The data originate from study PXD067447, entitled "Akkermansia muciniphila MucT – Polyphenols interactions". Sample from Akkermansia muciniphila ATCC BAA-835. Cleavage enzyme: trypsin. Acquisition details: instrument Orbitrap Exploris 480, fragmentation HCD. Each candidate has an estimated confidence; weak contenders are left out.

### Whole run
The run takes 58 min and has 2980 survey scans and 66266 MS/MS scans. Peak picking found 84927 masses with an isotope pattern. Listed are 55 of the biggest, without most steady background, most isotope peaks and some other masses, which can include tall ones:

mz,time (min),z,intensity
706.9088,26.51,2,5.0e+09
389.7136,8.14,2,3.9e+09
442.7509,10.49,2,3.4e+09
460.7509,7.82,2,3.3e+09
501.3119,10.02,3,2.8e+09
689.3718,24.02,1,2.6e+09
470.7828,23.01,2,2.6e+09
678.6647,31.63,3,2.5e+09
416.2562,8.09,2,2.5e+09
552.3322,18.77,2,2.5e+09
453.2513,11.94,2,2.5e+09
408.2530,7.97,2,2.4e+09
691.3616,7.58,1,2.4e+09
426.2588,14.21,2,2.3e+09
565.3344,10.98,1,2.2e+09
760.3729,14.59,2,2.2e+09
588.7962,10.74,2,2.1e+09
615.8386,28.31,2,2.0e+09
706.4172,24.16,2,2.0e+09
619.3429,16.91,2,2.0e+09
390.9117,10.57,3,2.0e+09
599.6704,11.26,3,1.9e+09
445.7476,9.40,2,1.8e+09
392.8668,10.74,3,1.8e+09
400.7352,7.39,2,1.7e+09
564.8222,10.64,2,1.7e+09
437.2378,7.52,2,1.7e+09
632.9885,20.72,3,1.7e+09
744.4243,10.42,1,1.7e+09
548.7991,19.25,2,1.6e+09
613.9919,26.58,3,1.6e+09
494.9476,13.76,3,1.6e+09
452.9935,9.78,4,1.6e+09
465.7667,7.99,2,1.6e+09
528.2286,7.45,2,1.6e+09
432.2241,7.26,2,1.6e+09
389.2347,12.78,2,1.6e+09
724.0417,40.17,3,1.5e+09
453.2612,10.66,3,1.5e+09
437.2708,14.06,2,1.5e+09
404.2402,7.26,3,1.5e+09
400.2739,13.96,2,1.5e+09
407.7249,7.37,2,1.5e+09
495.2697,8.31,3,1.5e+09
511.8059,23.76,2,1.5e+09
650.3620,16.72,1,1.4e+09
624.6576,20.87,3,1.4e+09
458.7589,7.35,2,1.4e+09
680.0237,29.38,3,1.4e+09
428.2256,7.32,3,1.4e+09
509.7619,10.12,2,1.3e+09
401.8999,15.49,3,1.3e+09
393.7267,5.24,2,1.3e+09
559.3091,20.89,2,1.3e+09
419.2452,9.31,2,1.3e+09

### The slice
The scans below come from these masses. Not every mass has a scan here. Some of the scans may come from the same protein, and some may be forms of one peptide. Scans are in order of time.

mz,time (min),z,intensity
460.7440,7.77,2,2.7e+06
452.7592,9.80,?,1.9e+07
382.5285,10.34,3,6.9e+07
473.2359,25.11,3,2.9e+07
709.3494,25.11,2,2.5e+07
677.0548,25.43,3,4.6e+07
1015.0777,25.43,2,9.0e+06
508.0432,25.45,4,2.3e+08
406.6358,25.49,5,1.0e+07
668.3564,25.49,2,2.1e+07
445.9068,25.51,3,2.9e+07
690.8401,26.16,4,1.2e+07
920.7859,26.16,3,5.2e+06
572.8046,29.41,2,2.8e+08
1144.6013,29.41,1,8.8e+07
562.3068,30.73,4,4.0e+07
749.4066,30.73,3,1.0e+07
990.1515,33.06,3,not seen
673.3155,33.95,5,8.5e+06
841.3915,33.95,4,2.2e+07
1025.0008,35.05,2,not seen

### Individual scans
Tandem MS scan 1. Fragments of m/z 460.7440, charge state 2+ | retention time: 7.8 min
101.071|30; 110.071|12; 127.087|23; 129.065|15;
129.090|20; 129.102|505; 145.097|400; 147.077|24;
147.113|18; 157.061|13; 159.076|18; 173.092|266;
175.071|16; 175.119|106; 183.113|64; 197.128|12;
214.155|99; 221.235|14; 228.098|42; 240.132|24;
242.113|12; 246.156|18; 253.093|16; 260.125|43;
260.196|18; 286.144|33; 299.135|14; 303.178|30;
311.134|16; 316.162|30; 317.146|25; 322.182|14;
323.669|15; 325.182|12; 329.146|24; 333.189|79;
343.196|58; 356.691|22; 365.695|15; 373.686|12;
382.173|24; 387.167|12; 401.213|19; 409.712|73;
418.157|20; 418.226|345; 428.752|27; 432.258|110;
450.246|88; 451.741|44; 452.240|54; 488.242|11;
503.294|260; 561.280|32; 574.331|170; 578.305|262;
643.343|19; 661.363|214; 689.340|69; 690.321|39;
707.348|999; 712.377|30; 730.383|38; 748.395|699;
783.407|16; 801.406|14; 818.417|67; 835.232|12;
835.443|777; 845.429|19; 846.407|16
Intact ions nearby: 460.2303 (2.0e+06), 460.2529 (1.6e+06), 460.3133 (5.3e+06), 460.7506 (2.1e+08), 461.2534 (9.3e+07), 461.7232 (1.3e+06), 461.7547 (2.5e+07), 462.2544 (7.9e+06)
Fragment assignments:
175.119	y1 +R
246.156	y2 +A
333.189	y3 +S
432.258	y4 +V
503.294	y5 +A
574.331	y6 +A
661.363	y7 +S
748.395	y8 +S
173.092	b2 +TA
260.125	b3 +S
316.162	y3-17
322.182	y7-18^2
730.383	y8-18
365.695	y8-18^2
401.213	y9-18^2
242.113	b3-18
329.146	b4-18
145.097	a2
451.741	parent-18^2
317.146	int(ASSA)
Proposed peptide: TASSAAVSAR (0.99)

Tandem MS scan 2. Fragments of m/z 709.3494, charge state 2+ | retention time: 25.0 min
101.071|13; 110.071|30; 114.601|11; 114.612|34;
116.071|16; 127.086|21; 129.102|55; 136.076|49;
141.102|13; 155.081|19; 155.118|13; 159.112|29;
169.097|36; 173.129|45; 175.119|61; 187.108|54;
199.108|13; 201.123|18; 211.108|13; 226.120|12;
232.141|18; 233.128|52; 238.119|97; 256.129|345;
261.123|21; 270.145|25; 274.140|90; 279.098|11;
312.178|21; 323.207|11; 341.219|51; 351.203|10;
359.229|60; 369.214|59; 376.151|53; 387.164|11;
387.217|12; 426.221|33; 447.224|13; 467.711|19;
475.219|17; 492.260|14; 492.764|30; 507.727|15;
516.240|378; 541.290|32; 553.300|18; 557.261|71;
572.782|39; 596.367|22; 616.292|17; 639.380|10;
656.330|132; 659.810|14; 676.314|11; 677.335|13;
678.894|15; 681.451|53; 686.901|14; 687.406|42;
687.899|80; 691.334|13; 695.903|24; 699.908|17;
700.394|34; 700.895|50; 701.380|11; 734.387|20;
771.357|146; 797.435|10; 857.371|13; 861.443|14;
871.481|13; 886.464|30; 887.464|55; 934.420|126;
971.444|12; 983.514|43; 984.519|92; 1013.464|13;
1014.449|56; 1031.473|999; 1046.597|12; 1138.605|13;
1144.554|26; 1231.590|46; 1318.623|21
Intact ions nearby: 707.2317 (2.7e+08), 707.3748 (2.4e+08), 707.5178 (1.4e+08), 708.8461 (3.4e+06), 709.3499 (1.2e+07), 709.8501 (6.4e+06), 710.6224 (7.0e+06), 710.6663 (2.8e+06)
Fragment assignments:
175.119	y1 +R
312.178	y2 +H
426.221	y3 +N
557.261	y4 +M
656.330	y5 +V
771.357	y6 +D
934.420	y7 +Y
467.711	y7^2
1031.473	y8 +P
516.240	y8^2
1144.554	y9 +L
572.782	y9^2
1231.590	y10 +S
616.292	y10^2
1318.623	y11 +S
659.810	y11^2
187.108	b2 +VS
274.140	b3 +S
861.443	b8
1013.464	y8-18
1014.449	y8-17
507.727	y8-17^2
169.097	b2-18
256.129	b3-18
369.214	b4-18
159.112	a2
173.129	int(SL-28)
201.123	int(SL)
233.128	int(PY-28)
261.123	int(PY)
279.098	int(YD)
376.151	int(PYD)
475.219	int(PYDV)
110.071	H immonium
136.076	Y immonium
Proposed peptide: VSSLPYDVMNHR (0.99)

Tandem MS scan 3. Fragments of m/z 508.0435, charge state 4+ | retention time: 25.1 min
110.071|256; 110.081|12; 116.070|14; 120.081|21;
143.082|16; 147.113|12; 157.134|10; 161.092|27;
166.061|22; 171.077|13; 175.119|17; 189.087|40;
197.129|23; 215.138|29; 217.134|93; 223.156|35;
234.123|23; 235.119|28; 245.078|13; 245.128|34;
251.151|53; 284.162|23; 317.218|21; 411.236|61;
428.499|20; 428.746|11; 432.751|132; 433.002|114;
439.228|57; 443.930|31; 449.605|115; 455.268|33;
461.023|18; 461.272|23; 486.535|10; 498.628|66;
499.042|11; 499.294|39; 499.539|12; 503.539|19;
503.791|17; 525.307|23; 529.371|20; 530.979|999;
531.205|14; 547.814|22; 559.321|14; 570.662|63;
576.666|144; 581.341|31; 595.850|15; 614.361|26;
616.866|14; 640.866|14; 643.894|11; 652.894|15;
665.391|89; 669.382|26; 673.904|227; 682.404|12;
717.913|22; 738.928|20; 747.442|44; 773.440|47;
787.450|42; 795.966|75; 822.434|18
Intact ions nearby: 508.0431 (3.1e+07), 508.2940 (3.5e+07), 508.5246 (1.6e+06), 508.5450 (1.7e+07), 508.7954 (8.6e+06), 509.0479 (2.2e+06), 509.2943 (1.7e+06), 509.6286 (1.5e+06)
Fragment assignments:
175.119	y1 +R
559.321	y5
455.268	y8^2 +PPR
673.904	y12^2
449.605	y12^3
747.442	y13^2 +F
498.628	y13^3
795.966	y14^2 +P
530.979	y14^3
576.666	y15^3 +H
432.751	y15^4
614.361	y16^3 +L
461.023	y16^4
189.087	b2 +ST
439.228	b4 +LH
581.341	y10-17^2
616.866	y11-17^2
665.391	y12-17^2
738.928	y13-17^2
787.450	y14-17^2
171.077	b2-18
284.162	b3-18
161.092	a2
411.236	a4
503.539	parent-18^4
143.082	int(AA)
197.129	int(TL-18)
215.138	int(TL)
217.134	int(PF-28)
223.156	int(LH-28)
235.119	int(HP)
245.128	int(PF)
251.151	int(LH)
682.404	int(PFPALR)
110.071	H immonium
120.081	F immonium
433.002	y15^4 isotope
461.272	y16^4 isotope
503.791	parent-18^4 isotope
Proposed peptide: STLHPFPALRPPRELAAR (0.90)

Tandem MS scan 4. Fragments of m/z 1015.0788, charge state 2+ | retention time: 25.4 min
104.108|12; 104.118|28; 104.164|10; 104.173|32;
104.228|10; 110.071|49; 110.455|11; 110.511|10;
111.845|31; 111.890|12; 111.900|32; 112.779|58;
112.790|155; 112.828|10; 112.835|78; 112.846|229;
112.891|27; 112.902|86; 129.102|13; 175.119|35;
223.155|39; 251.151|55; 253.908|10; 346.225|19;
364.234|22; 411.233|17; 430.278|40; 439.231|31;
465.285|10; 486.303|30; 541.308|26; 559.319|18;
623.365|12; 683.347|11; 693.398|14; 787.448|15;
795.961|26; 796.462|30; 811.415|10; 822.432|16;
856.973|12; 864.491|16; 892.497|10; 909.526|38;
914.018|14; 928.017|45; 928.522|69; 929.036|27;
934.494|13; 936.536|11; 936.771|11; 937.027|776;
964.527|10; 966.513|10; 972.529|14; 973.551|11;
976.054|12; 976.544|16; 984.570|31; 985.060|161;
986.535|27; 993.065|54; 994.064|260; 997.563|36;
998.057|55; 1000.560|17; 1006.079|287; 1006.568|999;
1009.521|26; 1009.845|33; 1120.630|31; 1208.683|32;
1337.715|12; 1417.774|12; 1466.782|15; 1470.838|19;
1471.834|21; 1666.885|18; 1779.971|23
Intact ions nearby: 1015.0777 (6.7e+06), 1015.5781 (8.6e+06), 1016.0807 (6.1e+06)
The same neutral mass as scan 3, at another charge and at about the same time. Recurring here: that scan's b4, y1, y5 and y14^2.
Fragment assignments:
175.119	y1 +R
430.278	y4 +LAA
559.319	y5 +E
909.526	y8 +PPR
795.961	y14^2
864.491	y15^2 +H
439.231	b4
683.347	b6 +PF
964.527	b9 +PAL
1120.630	b10 +R
1470.838	b13 +PPR
856.973	b15^2 +EL
892.497	b16^2 +A
928.017	b17^2 +A
541.308	y5-18
787.448	y14-17^2
411.233	a4
936.536	a9
1006.079	parent-18^2
1006.568	parent-17^2
110.071	H immonium
796.462	y14^2 isotope
928.522	b17^2 isotope
1471.834	b13 isotope
Proposed peptide: STLHPFPALRPPRELAAR (0.99)

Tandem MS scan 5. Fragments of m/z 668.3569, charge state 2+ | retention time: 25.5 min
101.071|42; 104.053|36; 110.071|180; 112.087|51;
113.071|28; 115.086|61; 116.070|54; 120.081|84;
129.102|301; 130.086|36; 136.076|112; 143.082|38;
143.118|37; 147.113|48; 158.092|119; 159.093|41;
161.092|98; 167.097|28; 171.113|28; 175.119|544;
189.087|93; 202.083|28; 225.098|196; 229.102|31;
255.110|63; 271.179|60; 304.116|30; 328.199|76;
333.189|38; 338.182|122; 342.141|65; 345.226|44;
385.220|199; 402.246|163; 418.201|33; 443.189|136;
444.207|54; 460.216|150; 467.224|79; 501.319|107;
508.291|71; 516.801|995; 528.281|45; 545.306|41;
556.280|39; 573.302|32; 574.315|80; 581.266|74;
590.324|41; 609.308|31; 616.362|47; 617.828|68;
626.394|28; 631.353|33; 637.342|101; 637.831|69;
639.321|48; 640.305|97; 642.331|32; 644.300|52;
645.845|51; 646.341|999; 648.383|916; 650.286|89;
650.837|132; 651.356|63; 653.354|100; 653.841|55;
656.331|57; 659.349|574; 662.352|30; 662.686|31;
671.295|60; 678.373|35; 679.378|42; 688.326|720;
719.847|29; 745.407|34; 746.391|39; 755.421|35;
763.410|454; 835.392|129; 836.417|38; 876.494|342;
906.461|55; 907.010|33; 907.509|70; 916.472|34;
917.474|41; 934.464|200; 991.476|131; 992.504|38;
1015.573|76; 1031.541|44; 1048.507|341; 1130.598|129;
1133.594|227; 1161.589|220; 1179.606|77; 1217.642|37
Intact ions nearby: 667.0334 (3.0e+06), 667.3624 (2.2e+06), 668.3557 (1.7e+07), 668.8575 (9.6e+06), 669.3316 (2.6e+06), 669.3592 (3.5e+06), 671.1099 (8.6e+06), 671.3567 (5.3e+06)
Fragment assignments:
175.119	y1 +R
345.226	y3 +GI
402.246	y4 +G
501.319	y5 +V
648.383	y6 +F
763.410	y7 +D
876.494	y8 +I
516.801	y9^2 +R
574.315	y10^2 +D
617.828	y11^2 +S
189.087	b2 +TS
304.116	b3 +D
460.216	b4 +R
573.302	b5 +I
688.326	b6 +D
835.392	b7 +F
418.201	b7^2
934.464	b8 +V
991.476	b9 +G
1048.507	b10 +G
1161.589	b11 +I
158.092	y1-17
271.179	y2-17
328.199	y3-17
385.220	y4-17
631.353	y6-17
745.407	y7-18
746.391	y7-17
1015.573	y9-17
508.291	y9-17^2
1130.598	y10-17
443.189	b4-17
671.295	b6-17
161.092	a2
545.306	a5
1133.594	a11
659.349	parent-18^2
143.118	int(GI-28)
171.113	int(GI)
112.087	R-17 immonium
120.081	F immonium
Proposed peptide: TSDRIDFVGGIR (0.99)

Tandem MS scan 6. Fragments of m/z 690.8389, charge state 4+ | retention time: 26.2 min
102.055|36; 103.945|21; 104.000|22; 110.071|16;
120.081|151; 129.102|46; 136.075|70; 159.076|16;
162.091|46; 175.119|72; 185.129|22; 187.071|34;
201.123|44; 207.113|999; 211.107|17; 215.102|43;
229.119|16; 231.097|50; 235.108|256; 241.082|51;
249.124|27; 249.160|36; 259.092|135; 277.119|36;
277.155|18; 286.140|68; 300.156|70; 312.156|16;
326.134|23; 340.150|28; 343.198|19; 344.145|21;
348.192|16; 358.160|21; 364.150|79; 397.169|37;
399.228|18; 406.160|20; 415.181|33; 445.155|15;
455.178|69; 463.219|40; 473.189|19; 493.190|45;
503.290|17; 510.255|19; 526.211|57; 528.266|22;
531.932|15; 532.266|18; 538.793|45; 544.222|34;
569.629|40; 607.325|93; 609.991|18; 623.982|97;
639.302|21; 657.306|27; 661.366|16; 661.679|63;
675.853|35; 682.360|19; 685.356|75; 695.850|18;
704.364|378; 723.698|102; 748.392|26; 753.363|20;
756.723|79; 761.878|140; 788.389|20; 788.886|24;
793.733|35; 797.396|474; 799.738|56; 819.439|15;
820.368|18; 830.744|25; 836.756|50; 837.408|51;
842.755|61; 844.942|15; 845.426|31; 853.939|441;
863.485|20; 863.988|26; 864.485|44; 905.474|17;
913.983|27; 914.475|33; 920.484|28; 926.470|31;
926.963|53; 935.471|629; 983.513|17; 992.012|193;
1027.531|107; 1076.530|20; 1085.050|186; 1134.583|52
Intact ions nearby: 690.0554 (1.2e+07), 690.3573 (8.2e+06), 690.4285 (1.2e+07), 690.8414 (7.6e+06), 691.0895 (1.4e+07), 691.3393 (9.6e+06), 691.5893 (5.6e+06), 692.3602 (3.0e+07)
Relative to scan 1, this peptide measures about 1839.85 Da heavier. The peaks in common include scan 1's y1, y5, y7 and y8.
Fragment assignments:
175.119	y1 +R
503.290	y5
661.366	y7 +SA
748.392	y8 +S
819.439	y9 +A
920.484	y10 +T
538.793	y11^2 +R
607.325	y12^2 +H
675.853	y13^2 +H
704.364	y14^2 +G
761.878	y15^2 +D
797.396	y16^2 +A
531.932	y16^3
853.939	y17^2 +I
569.629	y17^3
935.471	y18^2 +Y
623.982	y18^3
992.012	y19^2 +L
661.679	y19^3
1027.531	y20^2 +A
685.356	y20^3
1085.050	y21^2 +D
723.698	y21^3
1134.583	y22^2 +V
756.723	y22^3
799.738	y23^3 +E
842.755	y24^3 +E
235.108	b2 +SF
364.150	b3 +E
493.190	b4 +E
753.363	b21^3
695.850	y14-17^2
788.389	y16-18^2
788.886	y16-17^2
844.942	y17-18^2
845.426	y17-17^2
926.470	y18-18^2
926.963	y18-17^2
983.513	y19-17^2
1076.530	y21-17^2
207.113	a2
159.076	int(AS)
185.129	int(AL)
187.071	int(DA)
201.123	int(EV-28)
211.107	int(EV-18)
215.102	int(VD)
229.119	int(EV)
231.097	int(EE-28)
241.082	int(EE-18)
249.124	int(FE-28)
249.160	int(LY-28)
259.092	int(EE)
277.119	int(FE)
277.155	int(LY)
286.140	int(VDA)
300.156	int(DAL)
326.134	int(EVD-18)
340.150	int(EEV-18)
344.145	int(EVD)
348.192	int(ALY)
358.160	int(EEV)
406.160	int(FEE)
415.181	int(EVDA)
463.219	int(DALY)
473.189	int(EEVD)
102.055	E immonium
110.071	H immonium
120.081	F immonium
136.075	Y immonium
532.266	y16^3 isotope
Proposed peptide: SFEEVDALYIADGHHRTASSAAVSAR (0.99)

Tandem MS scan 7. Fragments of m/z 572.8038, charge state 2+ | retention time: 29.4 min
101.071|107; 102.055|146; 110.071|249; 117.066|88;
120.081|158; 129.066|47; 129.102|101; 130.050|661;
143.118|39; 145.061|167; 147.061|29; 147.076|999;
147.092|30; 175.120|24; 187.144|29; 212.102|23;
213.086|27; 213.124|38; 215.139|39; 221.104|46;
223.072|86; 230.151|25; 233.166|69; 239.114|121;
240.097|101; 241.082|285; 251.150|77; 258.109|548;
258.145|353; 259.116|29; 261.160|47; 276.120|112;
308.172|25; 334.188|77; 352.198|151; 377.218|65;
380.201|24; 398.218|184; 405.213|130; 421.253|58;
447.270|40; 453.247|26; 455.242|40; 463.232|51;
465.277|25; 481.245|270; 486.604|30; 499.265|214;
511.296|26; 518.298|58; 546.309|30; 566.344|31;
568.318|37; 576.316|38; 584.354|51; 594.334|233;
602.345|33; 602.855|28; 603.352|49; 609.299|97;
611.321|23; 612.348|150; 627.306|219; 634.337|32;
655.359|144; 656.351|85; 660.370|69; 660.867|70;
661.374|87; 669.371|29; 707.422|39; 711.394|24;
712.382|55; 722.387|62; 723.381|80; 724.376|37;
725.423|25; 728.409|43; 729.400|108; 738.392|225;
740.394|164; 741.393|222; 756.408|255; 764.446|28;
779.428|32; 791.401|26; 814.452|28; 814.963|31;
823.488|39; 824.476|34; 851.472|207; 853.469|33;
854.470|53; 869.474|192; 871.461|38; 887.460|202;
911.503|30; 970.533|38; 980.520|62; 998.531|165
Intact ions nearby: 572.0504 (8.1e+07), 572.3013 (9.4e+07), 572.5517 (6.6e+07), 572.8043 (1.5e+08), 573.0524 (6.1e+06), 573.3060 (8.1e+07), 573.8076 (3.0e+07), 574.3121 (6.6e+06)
Fragment assignments:
147.076	y1 +Q
276.120	y2 +E
627.306	y5 +HTI
740.394	y6 +I
887.460	y7 +F
145.061	b2 +SG
258.145	b3 +L
405.213	b4 +F
518.298	b5 +I
655.359	b6 +H
756.408	b7 +T
998.531	b9 +IE
129.066	y1-18
130.050	y1-17
258.109	y2-18
609.299	y5-18
722.387	y6-18
738.392	b7-18
851.472	b8-18
980.520	b9-18
117.066	a2
230.151	a3
377.218	a4
728.409	a7
970.533	a9
187.144	int(TI-28)
215.139	int(TI)
221.104	int(HT-18)
233.166	int(LF-28)
239.114	int(HT)
251.150	int(IH)
261.160	int(LF)
334.188	int(IHT-18)
352.198	int(IHT)
398.218	int(FIH)
499.265	int(FIHT)
101.071	Q immonium
102.055	E immonium
110.071	H immonium
120.081	F immonium
Proposed peptide: SGLFIHTIEQ (0.99)

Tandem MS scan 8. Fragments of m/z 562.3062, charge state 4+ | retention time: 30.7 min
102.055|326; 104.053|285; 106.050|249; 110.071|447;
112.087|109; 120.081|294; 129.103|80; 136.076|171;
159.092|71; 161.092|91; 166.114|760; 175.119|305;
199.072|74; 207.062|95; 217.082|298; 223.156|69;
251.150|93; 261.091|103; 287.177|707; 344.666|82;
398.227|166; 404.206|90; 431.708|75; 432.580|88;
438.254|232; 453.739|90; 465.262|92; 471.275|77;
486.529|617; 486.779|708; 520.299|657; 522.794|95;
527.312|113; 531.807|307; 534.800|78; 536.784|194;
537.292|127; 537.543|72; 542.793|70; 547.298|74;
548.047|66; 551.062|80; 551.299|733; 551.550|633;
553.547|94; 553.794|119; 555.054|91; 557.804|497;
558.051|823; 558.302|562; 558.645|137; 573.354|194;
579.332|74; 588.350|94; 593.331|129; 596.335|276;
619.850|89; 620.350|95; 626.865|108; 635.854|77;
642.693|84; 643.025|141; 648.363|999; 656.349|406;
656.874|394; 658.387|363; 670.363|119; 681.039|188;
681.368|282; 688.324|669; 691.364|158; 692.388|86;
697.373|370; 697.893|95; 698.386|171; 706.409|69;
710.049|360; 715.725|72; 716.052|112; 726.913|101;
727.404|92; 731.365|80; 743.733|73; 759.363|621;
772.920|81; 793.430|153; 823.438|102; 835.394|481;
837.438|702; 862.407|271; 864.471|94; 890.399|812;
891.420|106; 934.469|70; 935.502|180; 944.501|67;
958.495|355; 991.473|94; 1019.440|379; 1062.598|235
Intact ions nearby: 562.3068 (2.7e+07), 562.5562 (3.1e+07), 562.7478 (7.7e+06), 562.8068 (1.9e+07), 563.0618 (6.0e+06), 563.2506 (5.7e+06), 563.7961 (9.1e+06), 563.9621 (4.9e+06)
Against scan 5, this peptide measures about 910.50 Da heavier. Recurring here: scan 5's b6, b7, b8, b9 and y1.
Fragment assignments:
175.119	y1 +R
166.114	y2^2 +R
573.354	y4 +LE
287.177	y4^2
465.262	y8^2
656.874	y12^2
438.254	y12^3
706.409	y13^2 +V
471.275	y13^3
520.299	y14^3 +F
558.645	y15^3 +D
596.335	y16^3 +I
648.363	y17^3 +R
486.529	y17^4
715.725	y19^3 +SD
688.324	b6
344.666	b6^2
835.394	b7 +F
934.469	b8 +V
991.473	b9 +G
772.920	b15^2
837.438	b16^2 +E
958.495	b18^2 +LE
691.364	b19^3 +R
534.800	y9-17^2
619.850	y11-17^2
697.893	y13-17^2
161.092	a2
557.804	parent-18^4
558.051	parent-17^4
102.055	E immonium
112.087	R-17 immonium
120.081	F immonium
486.779	y17^4 isotope
558.302	parent-17^4 isotope
620.350	y11-17^2 isotope
Proposed peptide: TSDRIDFVGGIRGLGELERR (0.98)
Apparently also in the isolation window: ARWLECMES (2+, m/z 562.75): y1 106.050, b4 527.312, b5 656.349, b6 759.363, b7 890.399, b8 1019.440

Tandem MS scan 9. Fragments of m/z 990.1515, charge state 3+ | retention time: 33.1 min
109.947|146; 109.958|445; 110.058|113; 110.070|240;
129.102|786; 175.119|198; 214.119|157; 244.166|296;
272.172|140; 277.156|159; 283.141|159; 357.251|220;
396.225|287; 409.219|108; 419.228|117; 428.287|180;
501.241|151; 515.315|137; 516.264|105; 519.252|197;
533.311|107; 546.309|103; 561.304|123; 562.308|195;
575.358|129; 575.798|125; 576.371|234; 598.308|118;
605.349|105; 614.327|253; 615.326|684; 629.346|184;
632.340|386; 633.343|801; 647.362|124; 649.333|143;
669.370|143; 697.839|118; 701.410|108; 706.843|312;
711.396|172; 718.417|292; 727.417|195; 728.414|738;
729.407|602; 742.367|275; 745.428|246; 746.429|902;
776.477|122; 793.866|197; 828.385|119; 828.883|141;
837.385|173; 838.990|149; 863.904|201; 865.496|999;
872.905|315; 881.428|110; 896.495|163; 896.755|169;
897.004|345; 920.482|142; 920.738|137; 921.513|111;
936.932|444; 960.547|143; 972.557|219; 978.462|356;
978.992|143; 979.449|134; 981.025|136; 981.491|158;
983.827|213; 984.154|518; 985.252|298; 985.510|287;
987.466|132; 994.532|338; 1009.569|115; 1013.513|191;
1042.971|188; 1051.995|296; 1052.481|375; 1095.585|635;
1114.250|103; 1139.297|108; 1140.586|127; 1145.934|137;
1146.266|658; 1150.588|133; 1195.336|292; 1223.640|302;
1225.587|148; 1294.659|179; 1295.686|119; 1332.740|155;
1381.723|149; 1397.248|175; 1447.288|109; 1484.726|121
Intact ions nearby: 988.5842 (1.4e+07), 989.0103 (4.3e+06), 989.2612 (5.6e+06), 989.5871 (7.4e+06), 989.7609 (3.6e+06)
Fragment assignments:
175.119	y1 +R
409.219	y3 +AY
669.370	y5 +FL
865.496	y7 +PV
994.532	y8 +E
1095.585	y9 +T
1223.640	y10 +Q
1294.659	y11 +A
1381.723	y12 +S
1484.726	y13 +C
1013.513	b8
1150.588	b9 +H
575.798	b9^2
649.333	b10^2 +F
706.843	b11^2 +D
742.367	b12^2 +A
793.866	b13^2 +C
837.385	b14^2 +S
872.905	b15^2 +A
936.932	b16^2 +Q
987.466	b17^2 +T
1051.995	b18^2 +E
1225.587	y21-18^2
697.839	b11-18^2
828.385	b14-18^2
828.883	b14-17^2
863.904	b15-18^2
978.462	b17-18^2
1042.971	b18-18^2
983.827	parent-18^3
984.154	parent-17^3
110.070	H immonium
Proposed peptide: EKELDRIEHFDACSAQTEPVFLAYR as its M+1 isotope (0.98)

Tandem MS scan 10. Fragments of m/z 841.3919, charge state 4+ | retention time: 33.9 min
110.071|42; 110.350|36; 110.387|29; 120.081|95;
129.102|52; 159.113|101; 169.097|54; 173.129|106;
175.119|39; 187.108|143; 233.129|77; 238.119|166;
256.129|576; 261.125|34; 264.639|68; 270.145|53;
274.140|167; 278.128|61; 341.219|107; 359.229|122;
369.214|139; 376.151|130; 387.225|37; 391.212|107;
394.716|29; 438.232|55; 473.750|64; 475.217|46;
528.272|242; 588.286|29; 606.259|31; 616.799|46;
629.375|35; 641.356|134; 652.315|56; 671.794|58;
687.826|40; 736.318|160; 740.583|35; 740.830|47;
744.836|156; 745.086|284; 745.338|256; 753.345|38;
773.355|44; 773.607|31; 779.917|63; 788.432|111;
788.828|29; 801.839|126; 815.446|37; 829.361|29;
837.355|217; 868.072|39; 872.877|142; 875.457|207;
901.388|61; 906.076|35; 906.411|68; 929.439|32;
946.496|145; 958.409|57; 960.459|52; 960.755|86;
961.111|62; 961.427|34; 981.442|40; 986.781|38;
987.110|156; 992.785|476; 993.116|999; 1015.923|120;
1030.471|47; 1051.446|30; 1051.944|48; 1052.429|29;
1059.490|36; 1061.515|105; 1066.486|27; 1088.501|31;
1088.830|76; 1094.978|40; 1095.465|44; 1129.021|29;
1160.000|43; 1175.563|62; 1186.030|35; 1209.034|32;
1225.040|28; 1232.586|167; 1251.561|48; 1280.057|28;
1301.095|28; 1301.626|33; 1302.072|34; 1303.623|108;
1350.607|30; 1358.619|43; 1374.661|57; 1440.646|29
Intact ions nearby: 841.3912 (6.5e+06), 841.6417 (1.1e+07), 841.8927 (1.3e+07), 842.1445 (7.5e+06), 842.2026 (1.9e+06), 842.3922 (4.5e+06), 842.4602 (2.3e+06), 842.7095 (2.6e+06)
Compared with scan 2, the neutral mass is about 1944.85 Da heavier. The peaks in common include that scan's b2, b3 and y1.
Fragment assignments:
175.119	y1 +R
278.128	y2 +C
391.212	y3 +I
528.272	y4 +H
264.639	y4^2
641.356	y5 +L
788.432	y6 +F
394.716	y6^2
875.457	y7 +S
438.232	y7^2
946.496	y8 +A
473.750	y8^2
1061.515	y9 +D
1175.563	y10 +N
588.286	y10^2
1232.586	y11 +G
616.799	y11^2
1303.623	y12 +A
652.315	y12^2
1374.661	y13 +A
687.826	y13^2
1129.021	y20^2
1186.030	y21^2 +N
1251.561	y22^2 +M
1301.095	y23^2 +V
1358.619	y24^2 +D
906.076	y24^3
992.785	y26^3 +PY
1059.490	y28^3 +SL
1088.501	y29^3 +S
187.108	b2 +VS
274.140	b3 +S
387.225	b4 +L
1030.471	b18^2
1209.034	b22^2
744.836	y14-17^2
169.097	b2-18
256.129	b3-18
369.214	b4-18
159.113	a2
359.229	a4
233.129	int(PY-28)
261.125	int(PY)
376.151	int(PYD)
475.217	int(PYDV)
606.259	int(PYDVM)
110.071	H immonium
120.081	F immonium
745.338	y14-17^2 isotope
906.411	y24^3 isotope
993.116	y26^3 isotope
1088.830	y29^3 isotope
Proposed peptide: VSSLPYDVMNHREAEEMAAGNDASFLHICR (0.99)

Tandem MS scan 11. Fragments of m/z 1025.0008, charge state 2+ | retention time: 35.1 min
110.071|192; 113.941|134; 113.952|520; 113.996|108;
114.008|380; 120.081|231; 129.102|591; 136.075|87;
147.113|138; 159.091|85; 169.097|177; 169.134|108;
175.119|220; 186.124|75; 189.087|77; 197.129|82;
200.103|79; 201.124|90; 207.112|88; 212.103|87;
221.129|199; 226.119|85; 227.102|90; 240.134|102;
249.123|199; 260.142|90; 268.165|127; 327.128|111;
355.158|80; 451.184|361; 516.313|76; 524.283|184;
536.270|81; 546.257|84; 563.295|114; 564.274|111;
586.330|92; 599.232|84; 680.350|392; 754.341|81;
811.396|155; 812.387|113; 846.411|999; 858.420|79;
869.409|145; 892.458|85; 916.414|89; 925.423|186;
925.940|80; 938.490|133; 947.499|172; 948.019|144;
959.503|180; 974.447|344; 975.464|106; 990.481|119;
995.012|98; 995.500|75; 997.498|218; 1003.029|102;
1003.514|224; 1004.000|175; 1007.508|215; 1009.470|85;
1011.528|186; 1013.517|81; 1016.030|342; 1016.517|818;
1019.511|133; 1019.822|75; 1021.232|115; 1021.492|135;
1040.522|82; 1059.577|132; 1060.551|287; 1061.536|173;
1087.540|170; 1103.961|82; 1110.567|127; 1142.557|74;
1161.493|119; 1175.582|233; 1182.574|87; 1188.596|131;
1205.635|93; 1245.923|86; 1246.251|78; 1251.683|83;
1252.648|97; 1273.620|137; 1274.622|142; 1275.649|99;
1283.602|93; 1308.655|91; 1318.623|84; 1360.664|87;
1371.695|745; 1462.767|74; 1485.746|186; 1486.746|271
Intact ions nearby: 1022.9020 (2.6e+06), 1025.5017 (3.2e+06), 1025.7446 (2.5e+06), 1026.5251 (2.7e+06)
Fragment assignments:
175.119	y1 +R
563.295	y5
846.411	y8 +PGE
959.503	y9 +I
1060.551	y10 +T
1175.582	y11 +D
1274.622	y12 +V
1371.695	y13 +P
1485.746	y14 +N
189.087	b2 +TS
451.184	b4 +FD
564.274	b5 +I
546.257	b5-18
1283.602	b12-17
536.270	a5
268.165	int(IPG)
120.081	F immonium
136.075	Y immonium
1486.746	y14 isotope
Proposed peptide: TSFDINPVDTIPGEGYAPR (0.99)

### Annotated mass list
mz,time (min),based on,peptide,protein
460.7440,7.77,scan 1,TASSAAVSAR,DUF1015 domain-containing protein (B2UQ06)
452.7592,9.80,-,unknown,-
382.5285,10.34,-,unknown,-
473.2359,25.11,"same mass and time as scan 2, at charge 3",VSSLPYDVMNHR,DUF1015 domain-containing protein (B2UQ06)
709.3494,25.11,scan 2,VSSLPYDVMNHR,DUF1015 domain-containing protein (B2UQ06)
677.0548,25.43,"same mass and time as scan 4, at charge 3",STLHPFPALRPPRELAAR,DUF1015 domain-containing protein (B2UQ06)
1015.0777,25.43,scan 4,STLHPFPALRPPRELAAR,DUF1015 domain-containing protein (B2UQ06)
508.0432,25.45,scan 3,STLHPFPALRPPRELAAR,DUF1015 domain-containing protein (B2UQ06)
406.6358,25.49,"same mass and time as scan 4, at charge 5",STLHPFPALRPPRELAAR,DUF1015 domain-containing protein (B2UQ06)
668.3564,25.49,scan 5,TSDRIDFVGGIR,DUF1015 domain-containing protein (B2UQ06)
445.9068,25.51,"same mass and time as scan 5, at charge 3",TSDRIDFVGGIR,DUF1015 domain-containing protein (B2UQ06)
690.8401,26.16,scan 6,SFEEVDALYIADGHHRTASSAAVSAR,DUF1015 domain-containing protein (B2UQ06)
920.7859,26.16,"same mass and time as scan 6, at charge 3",SFEEVDALYIADGHHRTASSAAVSAR,DUF1015 domain-containing protein (B2UQ06)
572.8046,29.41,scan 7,SGLFIHTIEQ,DUF1015 domain-containing protein (B2UQ06)
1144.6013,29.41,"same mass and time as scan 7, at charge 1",SGLFIHTIEQ,DUF1015 domain-containing protein (B2UQ06)
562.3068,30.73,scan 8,TSDRIDFVGGIRGLGELERR,DUF1015 domain-containing protein (B2UQ06)
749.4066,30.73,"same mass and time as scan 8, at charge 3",TSDRIDFVGGIRGLGELERR,DUF1015 domain-containing protein (B2UQ06)
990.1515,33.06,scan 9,EKELDRIEHFDACSAQTEPVFLAYR as its M+1 isotope,DUF1015 domain-containing protein (B2UQ06)
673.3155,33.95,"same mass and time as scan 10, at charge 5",VSSLPYDVMNHREAEEMAAGNDASFLHICR,DUF1015 domain-containing protein (B2UQ06)
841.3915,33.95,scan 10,VSSLPYDVMNHREAEEMAAGNDASFLHICR,DUF1015 domain-containing protein (B2UQ06)
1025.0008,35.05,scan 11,TSFDINPVDTIPGEGYAPR,DUF1015 domain-containing protein (B2UQ06)

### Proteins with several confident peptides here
- Scans 1, 2, 3, 4, 5, 6, 7, 8, 9, 10 and 11: 10 peptides of DUF1015 domain-containing protein (Amuc_0704, B2UQ06). These scans cover residues 2-49, 127-151, 198-223, 276-294, 347-366 and 408-417 of its 417 residues.